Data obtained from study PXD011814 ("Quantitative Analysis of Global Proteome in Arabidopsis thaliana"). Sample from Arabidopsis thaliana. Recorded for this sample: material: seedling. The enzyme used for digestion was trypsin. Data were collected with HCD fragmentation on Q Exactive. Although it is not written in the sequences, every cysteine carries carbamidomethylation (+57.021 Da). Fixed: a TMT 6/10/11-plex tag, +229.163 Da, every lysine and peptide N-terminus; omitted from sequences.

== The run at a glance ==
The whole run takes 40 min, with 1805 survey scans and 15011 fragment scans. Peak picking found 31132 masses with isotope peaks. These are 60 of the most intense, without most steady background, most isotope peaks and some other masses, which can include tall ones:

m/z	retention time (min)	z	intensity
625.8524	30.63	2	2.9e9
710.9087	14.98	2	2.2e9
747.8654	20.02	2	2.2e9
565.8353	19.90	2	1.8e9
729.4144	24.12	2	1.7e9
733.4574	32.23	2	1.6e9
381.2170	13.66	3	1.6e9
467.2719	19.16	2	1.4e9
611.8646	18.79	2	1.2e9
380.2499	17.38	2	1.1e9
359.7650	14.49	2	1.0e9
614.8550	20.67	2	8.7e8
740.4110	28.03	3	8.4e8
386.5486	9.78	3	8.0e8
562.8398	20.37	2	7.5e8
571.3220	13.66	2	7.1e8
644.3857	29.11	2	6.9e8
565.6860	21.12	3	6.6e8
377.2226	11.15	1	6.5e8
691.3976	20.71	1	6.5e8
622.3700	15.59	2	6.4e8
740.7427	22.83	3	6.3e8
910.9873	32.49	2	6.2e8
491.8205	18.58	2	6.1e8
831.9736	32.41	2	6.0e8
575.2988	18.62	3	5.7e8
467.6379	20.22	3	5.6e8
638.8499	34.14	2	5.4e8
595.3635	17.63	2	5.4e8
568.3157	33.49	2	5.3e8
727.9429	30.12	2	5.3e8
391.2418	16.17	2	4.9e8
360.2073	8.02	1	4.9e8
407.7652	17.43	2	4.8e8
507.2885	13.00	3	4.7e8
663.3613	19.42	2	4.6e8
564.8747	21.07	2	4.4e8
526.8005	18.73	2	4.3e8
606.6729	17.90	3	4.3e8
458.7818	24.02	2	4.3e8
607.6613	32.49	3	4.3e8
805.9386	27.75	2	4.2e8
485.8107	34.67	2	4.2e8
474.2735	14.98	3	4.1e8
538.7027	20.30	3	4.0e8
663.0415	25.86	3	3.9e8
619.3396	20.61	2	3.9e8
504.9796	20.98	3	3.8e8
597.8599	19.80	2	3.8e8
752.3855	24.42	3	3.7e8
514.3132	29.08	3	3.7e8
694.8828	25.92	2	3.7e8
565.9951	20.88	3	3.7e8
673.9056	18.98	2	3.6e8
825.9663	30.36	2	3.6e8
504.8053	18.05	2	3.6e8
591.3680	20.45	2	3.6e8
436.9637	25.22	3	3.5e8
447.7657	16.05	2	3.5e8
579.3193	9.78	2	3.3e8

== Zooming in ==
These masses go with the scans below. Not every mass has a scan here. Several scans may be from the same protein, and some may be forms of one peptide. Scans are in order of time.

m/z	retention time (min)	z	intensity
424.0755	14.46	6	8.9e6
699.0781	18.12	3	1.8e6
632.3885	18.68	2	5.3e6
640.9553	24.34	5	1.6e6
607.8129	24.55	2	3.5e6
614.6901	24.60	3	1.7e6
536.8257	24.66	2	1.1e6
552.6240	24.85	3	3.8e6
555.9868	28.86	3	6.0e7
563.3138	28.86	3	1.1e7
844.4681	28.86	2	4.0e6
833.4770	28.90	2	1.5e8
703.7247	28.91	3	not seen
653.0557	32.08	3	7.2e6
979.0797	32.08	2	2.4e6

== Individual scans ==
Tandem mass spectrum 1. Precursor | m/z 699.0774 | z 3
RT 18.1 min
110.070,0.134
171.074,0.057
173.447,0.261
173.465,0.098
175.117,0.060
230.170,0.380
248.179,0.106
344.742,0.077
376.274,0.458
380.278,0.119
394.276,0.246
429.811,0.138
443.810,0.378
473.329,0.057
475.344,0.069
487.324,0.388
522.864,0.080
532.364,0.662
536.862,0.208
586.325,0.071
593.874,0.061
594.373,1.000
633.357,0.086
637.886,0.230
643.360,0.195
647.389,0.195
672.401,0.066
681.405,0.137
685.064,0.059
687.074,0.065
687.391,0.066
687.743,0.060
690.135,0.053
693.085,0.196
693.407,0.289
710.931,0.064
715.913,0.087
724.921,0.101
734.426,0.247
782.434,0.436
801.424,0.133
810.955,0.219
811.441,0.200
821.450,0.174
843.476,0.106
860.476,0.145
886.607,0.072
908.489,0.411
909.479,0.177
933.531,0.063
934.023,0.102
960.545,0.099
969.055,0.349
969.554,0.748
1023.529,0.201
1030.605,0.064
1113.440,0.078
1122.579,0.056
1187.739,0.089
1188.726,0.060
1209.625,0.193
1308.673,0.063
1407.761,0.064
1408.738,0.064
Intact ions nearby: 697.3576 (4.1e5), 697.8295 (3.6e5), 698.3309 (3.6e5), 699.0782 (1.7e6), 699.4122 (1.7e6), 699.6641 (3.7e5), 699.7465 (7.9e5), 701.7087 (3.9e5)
Possible peptides:
  TKVVSVDSSSDGVK: 0.98
Source protein: Dihydrolipoyl dehydrogenase 1, mitochondrial (LPD1, Q9M5K3)
Fragment matches:
376.274	y1
475.344	y2
532.364	y3
647.389	y4
734.426	y5
821.450	y6
908.489	y7
1023.529	y8
1122.579	y9
1209.625	y10
1308.673	y11
1407.761	y12
344.742	b2^2
394.276	b3^2
886.607	b4
443.810	b4^2
487.324	b5^2
536.862	b6^2
1187.739	b7
594.373	b7^2
637.886	b8^2
681.405	b9^2
724.921	b10^2
782.434	b11^2
810.955	b12^2
860.476	b13^2
672.401	b9-18^2
715.913	b10-18^2
693.085	precursor-18^3
693.407	precursor-17^3
230.170	whole tag

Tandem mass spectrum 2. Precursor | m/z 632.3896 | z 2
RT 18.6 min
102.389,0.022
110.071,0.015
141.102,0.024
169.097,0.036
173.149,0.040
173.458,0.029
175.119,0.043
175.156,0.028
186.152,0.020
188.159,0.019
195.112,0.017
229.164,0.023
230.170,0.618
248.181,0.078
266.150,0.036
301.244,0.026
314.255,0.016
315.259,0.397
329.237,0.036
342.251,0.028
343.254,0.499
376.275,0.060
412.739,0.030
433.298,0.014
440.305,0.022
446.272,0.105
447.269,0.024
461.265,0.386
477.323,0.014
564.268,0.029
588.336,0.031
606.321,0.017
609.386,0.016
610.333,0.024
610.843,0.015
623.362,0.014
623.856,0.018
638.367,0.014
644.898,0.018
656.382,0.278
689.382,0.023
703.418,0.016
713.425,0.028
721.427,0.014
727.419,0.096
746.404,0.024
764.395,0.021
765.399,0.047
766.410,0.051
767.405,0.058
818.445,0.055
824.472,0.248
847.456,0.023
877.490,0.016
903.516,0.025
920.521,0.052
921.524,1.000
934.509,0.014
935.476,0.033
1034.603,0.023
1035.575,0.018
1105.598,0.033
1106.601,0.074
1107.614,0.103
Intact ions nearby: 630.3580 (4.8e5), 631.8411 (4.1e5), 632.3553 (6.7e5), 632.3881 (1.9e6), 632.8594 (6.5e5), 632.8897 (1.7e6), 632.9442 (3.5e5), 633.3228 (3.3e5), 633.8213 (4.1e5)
Possible peptides:
  LPPYSTK: 0.55
Source protein: E3 ubiquitin-protein ligase UPL3 (UPL3, Q6WWW4), if the peptide is right
Fragment matches:
376.275	y1
477.323	y2
727.419	y4
824.472	y5
412.739	y5^2
921.524	y6
461.265	y6^2
343.254	b1
440.305	b2
903.516	y6-18
315.259	a1
195.112	internal PP
230.170	whole tag

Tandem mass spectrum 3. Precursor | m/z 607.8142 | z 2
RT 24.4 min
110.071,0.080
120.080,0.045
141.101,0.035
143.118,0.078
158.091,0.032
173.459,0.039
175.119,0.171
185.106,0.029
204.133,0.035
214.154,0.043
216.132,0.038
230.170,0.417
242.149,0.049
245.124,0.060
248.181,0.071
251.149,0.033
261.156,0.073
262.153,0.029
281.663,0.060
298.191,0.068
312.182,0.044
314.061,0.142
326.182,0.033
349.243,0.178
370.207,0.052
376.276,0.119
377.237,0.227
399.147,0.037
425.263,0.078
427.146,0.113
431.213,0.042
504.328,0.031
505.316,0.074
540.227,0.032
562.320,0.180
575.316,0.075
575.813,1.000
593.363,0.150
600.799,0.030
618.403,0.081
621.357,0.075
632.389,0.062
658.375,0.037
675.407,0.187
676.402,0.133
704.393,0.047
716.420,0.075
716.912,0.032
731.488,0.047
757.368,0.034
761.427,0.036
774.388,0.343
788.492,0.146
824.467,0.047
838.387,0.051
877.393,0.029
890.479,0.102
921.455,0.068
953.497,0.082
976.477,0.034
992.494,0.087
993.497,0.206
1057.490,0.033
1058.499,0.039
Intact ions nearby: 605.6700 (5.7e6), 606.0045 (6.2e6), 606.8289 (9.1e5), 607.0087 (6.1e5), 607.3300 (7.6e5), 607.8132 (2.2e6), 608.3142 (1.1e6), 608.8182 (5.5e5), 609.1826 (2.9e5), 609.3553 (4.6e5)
Possible peptides:
  FPFM[+15.9949]ANSR: 0.98
Source protein: Dihydrolipoyl dehydrogenase 1, mitochondrial (LPD1, Q9M5K3) (or a close relative)
Fragment matches:
175.119	y1
262.153	y2
838.387	y7
377.237	b1
621.357	b3
158.091	y1-17
245.124	y2-17
774.388	y7-64
704.393	b4-64
349.243	a1
593.363	a3
575.813	precursor-64^2
120.080	imm F
230.170	whole tag

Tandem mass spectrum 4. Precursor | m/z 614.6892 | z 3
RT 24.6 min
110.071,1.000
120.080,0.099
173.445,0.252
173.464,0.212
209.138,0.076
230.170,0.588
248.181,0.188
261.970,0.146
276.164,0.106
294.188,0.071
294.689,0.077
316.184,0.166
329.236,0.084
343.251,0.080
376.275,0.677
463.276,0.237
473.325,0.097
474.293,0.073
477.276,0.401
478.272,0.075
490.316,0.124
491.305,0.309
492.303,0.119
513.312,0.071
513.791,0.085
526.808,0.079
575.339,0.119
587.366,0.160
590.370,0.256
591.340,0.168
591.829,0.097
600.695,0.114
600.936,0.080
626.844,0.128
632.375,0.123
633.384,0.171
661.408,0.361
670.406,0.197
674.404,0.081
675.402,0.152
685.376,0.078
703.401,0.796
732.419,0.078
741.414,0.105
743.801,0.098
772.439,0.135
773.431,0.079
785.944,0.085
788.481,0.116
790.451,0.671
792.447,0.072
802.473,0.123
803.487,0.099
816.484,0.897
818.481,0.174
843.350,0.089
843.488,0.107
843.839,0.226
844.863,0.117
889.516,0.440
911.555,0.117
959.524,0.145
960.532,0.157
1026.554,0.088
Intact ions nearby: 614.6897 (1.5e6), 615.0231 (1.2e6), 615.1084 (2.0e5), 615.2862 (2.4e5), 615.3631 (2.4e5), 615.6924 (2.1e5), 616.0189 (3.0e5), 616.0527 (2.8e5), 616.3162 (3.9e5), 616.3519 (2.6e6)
Possible peptides:
  LMTQIHVEAVDK: 0.99
Source protein: Protein MITOFERRINLIKE 1, chloroplastic (MFL1, Q9FHX2)
Fragment matches:
376.275	y1
491.305	y2
590.370	y3
661.408	y4
790.451	y5
889.516	y6
513.791	y7^2
343.251	b1
474.293	b2
575.339	b3
703.401	b4
816.484	b5
477.276	b6^2
526.808	b7^2
626.844	b9^2
772.439	y5-18
773.431	y5-17
675.402	a4
110.071	imm H
230.170	whole tag

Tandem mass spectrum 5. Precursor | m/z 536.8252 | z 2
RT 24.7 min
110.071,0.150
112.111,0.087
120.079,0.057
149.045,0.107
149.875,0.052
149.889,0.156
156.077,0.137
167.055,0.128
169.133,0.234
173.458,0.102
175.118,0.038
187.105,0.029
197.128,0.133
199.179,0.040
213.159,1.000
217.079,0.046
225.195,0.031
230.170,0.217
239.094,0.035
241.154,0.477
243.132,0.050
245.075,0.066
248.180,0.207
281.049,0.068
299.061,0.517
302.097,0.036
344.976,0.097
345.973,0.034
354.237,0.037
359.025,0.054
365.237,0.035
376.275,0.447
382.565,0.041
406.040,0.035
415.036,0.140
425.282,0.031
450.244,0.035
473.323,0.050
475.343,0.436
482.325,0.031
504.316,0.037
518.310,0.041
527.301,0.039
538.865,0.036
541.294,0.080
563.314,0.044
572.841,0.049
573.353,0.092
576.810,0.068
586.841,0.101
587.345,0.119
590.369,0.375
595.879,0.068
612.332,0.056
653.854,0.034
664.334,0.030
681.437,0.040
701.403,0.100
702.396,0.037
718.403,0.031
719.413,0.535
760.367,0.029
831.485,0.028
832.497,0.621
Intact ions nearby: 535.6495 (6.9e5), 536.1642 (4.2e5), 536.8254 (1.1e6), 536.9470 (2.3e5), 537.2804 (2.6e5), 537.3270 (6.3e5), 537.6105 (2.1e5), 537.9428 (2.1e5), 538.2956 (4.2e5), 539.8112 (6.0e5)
Possible peptides: unidentified

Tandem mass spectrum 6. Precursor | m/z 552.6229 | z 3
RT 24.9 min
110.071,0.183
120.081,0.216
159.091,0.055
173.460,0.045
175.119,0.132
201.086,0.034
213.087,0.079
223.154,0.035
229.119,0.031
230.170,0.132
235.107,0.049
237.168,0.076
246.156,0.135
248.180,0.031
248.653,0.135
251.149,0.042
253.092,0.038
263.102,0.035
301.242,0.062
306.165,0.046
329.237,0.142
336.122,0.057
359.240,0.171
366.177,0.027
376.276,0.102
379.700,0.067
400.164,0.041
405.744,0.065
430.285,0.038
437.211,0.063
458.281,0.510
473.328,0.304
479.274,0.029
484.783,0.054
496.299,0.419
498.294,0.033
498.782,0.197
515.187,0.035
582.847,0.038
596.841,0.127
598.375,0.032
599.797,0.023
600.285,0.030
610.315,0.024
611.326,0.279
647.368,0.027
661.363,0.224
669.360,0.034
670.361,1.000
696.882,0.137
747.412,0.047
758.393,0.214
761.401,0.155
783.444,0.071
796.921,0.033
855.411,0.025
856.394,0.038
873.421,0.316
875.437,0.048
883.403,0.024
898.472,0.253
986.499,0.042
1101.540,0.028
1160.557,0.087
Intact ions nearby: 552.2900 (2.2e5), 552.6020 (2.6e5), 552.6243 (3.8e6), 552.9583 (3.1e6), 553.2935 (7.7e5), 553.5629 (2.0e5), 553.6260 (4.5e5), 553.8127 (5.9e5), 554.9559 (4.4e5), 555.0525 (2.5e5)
Possible peptides:
  VEPDIDFDHIAR: 0.99
Source protein: AAA+ ATPase domain-containing protein (At4g27680, A0A178V5Z4)
Fragment matches:
175.119	y1
246.156	y2
359.240	y3
496.299	y4
248.653	y4^2
611.326	y5
306.165	y5^2
758.393	y6
379.700	y6^2
873.421	y7
437.211	y7^2
986.499	y8
1101.540	y9
599.797	y10^2
329.237	b1
458.281	b2
670.361	b4
783.444	b5
898.472	b6
1160.557	b8
479.274	y4-17
855.411	y7-18
856.394	y7-17
301.242	a1
430.285	a2
213.087	internal PD
223.154	internal HI-28
229.119	internal DI
235.107	internal DF-28
251.149	internal HI
253.092	internal DH
263.102	internal DF
366.177	internal DHI
400.164	internal FDH
515.187	internal DFDH
110.071	imm H
120.081	imm F
230.170	whole tag

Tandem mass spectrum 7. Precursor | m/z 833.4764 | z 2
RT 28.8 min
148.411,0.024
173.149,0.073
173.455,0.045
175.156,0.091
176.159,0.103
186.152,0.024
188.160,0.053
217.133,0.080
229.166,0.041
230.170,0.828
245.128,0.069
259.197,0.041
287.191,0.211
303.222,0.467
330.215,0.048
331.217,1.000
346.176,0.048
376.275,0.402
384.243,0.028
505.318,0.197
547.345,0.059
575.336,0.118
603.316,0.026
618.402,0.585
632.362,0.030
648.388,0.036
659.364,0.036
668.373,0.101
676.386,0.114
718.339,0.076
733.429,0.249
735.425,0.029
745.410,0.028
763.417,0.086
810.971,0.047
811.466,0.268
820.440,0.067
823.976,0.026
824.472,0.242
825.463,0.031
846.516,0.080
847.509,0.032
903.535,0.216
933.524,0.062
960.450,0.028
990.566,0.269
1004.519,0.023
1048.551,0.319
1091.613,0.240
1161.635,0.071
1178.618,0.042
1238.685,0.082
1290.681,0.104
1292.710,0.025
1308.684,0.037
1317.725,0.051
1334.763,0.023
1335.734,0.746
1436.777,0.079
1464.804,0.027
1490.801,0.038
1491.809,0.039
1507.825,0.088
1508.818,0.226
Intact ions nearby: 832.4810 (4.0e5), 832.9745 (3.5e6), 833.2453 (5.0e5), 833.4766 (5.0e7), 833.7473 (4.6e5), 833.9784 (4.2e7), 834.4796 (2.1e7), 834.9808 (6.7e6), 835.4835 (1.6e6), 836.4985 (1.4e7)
Possible peptides:
  TPFTSGLDLEK: 0.99
Source protein: Dihydrolipoyl dehydrogenase 1, mitochondrial (LPD1, Q9M5K3) (or a close relative)
Fragment matches:
376.275	y1
505.318	y2
618.402	y3
733.429	y4
846.516	y5
903.535	y6
990.566	y7
1091.613	y8
1238.685	y9
1335.734	y10
668.373	y10^2
331.217	b1
575.336	b3
676.386	b4
763.417	b5
820.440	b6
933.524	b7
1048.551	b8
1161.635	b9
1290.681	b10
1317.725	y10-18
659.364	y10-18^2
745.410	b5-18
303.222	a1
547.345	a3
648.388	a4
735.425	a5
824.472	precursor-18^2
217.133	internal PF-28
245.128	internal PF
346.176	internal PFT
603.316	internal PFTSGL
230.170	whole tag

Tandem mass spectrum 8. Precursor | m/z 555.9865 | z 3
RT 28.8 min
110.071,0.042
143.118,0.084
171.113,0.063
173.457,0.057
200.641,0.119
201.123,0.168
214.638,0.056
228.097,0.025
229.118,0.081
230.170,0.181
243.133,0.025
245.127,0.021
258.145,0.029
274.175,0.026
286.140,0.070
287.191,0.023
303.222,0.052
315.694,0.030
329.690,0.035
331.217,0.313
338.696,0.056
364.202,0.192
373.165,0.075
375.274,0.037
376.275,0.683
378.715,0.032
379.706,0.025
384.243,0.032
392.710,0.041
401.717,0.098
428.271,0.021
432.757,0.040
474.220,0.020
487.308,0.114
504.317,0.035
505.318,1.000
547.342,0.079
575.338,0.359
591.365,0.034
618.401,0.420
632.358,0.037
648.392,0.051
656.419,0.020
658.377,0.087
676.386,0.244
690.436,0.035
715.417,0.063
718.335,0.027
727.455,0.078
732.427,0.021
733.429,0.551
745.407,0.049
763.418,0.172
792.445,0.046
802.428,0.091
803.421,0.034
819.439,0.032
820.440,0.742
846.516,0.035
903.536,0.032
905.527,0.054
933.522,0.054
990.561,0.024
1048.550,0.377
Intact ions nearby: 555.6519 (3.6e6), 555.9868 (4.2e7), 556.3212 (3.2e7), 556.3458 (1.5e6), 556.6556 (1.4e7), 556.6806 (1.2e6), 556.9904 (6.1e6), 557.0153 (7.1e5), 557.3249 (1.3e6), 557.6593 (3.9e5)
Same neutral mass as scan 7, in a different charge state and at about the same time. Recurring here: scan 7's b8, y1, y2, y3, y4, y5, y6 and y7.
Possible peptides:
  TPFTSGLDLEK: 0.99
Source protein: Dihydrolipoyl dehydrogenase 1, mitochondrial (LPD1, Q9M5K3) (or a close relative)
Fragment matches:
376.275	y1
505.318	y2
618.401	y3
733.429	y4
846.516	y5
903.536	y6
990.561	y7
331.217	b1
428.271	b2
575.338	b3
676.386	b4
763.418	b5
820.440	b6
933.522	b7
1048.550	b8
487.308	y2-18
715.417	y4-18
658.377	b4-18
745.407	b5-18
802.428	b6-18
303.222	a1
547.342	a3
648.392	a4
792.445	a6
905.527	a7
143.118	internal GL-28
171.113	internal GL
201.123	internal LD-28
229.118	internal LD
243.133	internal LE
245.127	internal PF
258.145	internal SGL
286.140	internal GLD
230.170	whole tag

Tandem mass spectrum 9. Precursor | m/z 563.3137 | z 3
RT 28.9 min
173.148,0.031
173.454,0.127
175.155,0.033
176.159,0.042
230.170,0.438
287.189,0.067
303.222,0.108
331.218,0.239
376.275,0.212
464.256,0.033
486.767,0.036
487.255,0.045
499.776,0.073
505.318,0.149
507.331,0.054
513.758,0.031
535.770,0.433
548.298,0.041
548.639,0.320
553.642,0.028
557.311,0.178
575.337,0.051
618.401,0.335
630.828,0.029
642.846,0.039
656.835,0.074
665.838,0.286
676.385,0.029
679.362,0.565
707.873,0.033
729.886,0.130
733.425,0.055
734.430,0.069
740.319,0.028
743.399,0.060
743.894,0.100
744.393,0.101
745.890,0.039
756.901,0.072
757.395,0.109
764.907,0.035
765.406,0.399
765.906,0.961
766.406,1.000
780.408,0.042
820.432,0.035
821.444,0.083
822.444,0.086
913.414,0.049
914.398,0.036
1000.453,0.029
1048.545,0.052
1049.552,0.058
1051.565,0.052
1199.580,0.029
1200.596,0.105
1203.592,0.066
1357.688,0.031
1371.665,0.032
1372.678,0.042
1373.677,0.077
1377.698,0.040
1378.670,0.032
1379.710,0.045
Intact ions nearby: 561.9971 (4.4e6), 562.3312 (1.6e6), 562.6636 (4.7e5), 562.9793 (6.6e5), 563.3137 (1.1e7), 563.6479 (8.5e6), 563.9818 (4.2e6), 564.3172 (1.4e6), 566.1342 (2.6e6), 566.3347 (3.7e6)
Against scan 7, this peptide measures about 21.98 Da heavier. Shared peaks include that scan's b1, b3, b4, b6, y1, y2 and y3. Moved by the same mass, divided by the ion's charge: that scan's y10^2 to 679.362.
Possible peptides:
  TPFTSGLDLEK + a sodium ion in place of a proton (+21.982 Da) (site open): 0.90
Source protein: Dihydrolipoyl dehydrogenase 1, mitochondrial (LPD1, Q9M5K3) (or a close relative)
Fragment matches:
376.275	y1
505.318	y2
618.401	y3
630.828	y9^2
679.362	y10^2
331.218	b1
575.337	b3
676.385	b4
820.432	b6
548.298	y8-18^2
303.222	a1
230.170	whole tag

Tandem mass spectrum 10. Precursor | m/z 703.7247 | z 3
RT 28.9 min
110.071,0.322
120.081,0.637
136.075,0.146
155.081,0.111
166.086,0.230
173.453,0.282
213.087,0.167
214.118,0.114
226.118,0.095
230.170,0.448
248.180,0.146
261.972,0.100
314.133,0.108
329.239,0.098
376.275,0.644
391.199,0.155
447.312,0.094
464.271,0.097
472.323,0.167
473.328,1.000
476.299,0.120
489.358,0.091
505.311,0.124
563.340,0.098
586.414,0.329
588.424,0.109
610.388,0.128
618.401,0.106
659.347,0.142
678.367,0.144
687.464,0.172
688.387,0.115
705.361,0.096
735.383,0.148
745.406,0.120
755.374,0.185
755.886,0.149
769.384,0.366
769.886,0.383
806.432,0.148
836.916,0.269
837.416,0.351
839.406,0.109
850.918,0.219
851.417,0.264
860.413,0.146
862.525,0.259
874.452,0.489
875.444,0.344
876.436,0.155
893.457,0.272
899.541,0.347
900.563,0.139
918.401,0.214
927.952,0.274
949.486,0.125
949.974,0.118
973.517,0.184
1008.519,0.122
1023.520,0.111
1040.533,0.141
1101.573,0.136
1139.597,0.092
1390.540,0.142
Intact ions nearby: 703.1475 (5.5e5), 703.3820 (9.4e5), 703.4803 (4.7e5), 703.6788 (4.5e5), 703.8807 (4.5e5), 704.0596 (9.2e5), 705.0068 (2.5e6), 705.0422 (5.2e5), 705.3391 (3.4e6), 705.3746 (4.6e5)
Possible peptides:
  YAVN[+0.9840]GASFVAPDTPLK: 0.99
Source protein: At4g22010 (SKS4, O65449)
Fragment matches:
376.275	y1
489.358	y2
586.414	y3
687.464	y4
899.541	y6
464.271	b2
563.340	b3
678.367	b4
735.383	b5
806.432	b6
893.457	b7
1040.533	b8
1139.597	b9
875.444	b7-18
876.436	b7-17
314.133	internal PDT
120.081	imm F
136.075	imm Y
230.170	whole tag

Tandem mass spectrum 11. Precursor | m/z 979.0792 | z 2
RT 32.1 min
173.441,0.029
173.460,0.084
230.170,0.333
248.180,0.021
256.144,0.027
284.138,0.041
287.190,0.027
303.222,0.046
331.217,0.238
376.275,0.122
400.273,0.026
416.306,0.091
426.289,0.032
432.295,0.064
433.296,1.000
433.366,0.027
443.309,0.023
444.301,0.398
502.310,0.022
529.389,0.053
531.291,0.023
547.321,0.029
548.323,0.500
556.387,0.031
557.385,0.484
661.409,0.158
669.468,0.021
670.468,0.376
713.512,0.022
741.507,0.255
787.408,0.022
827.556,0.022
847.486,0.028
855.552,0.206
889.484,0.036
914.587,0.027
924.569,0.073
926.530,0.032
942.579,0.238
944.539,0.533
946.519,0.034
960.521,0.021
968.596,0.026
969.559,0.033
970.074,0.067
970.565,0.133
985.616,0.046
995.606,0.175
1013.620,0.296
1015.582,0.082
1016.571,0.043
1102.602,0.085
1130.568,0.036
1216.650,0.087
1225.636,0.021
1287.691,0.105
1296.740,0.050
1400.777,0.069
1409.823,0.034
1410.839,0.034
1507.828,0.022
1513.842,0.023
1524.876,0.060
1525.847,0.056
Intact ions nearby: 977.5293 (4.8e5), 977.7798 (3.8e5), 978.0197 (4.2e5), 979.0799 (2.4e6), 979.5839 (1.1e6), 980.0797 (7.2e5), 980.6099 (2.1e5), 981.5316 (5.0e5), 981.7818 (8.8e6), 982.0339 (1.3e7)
Possible peptides:
  TIILANSAPWIN[+0.9840]GK: 0.99
Source protein: At4g22010 (SKS4, O65449)
Fragment matches:
376.275	y1
433.296	y2
548.323	y3
661.409	y4
847.486	y5
944.539	y6
1015.582	y7
1102.602	y8
1216.650	y9
1287.691	y10
1400.777	y11
1513.842	y12
331.217	b1
444.301	b2
557.385	b3
670.468	b4
741.507	b5
855.552	b6
942.579	b7
1013.620	b8
1296.740	b10
1409.823	b11
1524.876	b12
531.291	y3-17
426.289	b2-18
924.569	b7-18
995.606	b8-18
1507.828	b12-17
303.222	a1
416.306	a2
529.389	a3
713.512	a5
827.556	a6
914.587	a7
985.616	a8
970.074	precursor-18^2
970.565	precursor-17^2
256.144	internal PW-28
284.138	internal PW
230.170	whole tag
1410.839	b11 M+1

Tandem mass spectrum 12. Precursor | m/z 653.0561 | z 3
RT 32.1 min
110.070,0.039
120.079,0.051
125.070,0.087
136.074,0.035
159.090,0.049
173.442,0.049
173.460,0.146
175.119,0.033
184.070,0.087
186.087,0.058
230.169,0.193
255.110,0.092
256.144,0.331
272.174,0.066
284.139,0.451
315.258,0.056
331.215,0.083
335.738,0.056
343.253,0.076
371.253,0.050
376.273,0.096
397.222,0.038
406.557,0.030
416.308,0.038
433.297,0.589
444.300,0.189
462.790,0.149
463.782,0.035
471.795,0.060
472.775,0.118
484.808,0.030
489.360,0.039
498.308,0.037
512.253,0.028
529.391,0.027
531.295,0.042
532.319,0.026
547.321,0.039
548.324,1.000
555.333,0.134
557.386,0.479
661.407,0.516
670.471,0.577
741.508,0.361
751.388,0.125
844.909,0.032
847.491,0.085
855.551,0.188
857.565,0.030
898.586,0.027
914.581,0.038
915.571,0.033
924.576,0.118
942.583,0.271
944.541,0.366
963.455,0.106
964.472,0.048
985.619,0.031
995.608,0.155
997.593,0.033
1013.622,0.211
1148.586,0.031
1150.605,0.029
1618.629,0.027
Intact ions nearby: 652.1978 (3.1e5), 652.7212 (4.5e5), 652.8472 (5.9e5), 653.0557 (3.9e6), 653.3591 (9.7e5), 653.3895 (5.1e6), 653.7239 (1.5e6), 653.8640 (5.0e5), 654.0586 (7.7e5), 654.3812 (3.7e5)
The same neutral mass as scan 11, in a different charge state and at about the same time. The peaks in common include that scan's b7, b8, y1, y2, y3, y4, y5 and y6.
Possible peptides:
  TIILANSAPWIN[+0.9840]GK: 0.99
Source protein: At4g22010 (SKS4, O65449)
Fragment matches:
376.273	y1
433.297	y2
548.324	y3
661.407	y4
847.491	y5
944.541	y6
472.775	y6^2
331.215	b1
444.300	b2
557.386	b3
670.471	b4
741.508	b5
855.551	b6
942.583	b7
1013.622	b8
531.295	y3-17
924.576	b7-18
995.608	b8-18
416.308	a2
529.391	a3
985.619	a8
186.087	internal AN
256.144	internal PW-28
284.139	internal PW
397.222	internal PWI
512.253	internal PWIN[+0.9840]
159.090	imm W
230.169	whole tag

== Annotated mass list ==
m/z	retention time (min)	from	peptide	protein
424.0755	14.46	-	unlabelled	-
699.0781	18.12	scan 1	TKVVSVDSSSDGVK	LPD1
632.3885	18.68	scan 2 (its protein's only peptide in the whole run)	LPPYSTK (uncertain)	UPL3, if the peptide is right (rests on one peptide)
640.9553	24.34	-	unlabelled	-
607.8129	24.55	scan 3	FPFM[+15.9949]ANSR	LPD1 (or a close relative)
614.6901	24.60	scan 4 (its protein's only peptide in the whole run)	LMTQIHVEAVDK	MFL1 (rests on one peptide)
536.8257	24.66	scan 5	unlabelled	-
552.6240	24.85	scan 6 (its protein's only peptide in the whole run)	VEPDIDFDHIAR	AAA+ ATPase domain-containing protein (A0A178V5Z4) (rests on one peptide)
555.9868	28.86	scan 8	TPFTSGLDLEK	LPD1 (or a close relative)
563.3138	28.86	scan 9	TPFTSGLDLEK, carrying a sodium ion in place of a proton (+21.982 Da) at an undetermined site	LPD1 (or a close relative)
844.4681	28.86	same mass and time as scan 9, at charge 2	TPFTSGLDLEK with a sodium ion in place of a proton (+21.982 Da); the site is not settled	LPD1 (or a close relative)
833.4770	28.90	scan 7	TPFTSGLDLEK	LPD1 (or a close relative)
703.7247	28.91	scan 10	YAVN[+0.9840]GASFVAPDTPLK	SKS4
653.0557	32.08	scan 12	TIILANSAPWIN[+0.9840]GK	SKS4
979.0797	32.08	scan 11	TIILANSAPWIN[+0.9840]GK	SKS4

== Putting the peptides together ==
- Scans 1, 3, 7, 8 and 9: 3 peptides of Dihydrolipoyl dehydrogenase 1, mitochondrial (LPD1, Q9M5K3). These scans cover residues 276-289, 315-325 and 420-427 of its 507 residues. 2 of the peptides could also come from a close relative.
- Scans 10, 11 and 12: 2 peptides of At4g22010 (SKS4, O65449). These scans cover residues 348-361 and 364-379 of its 541 residues.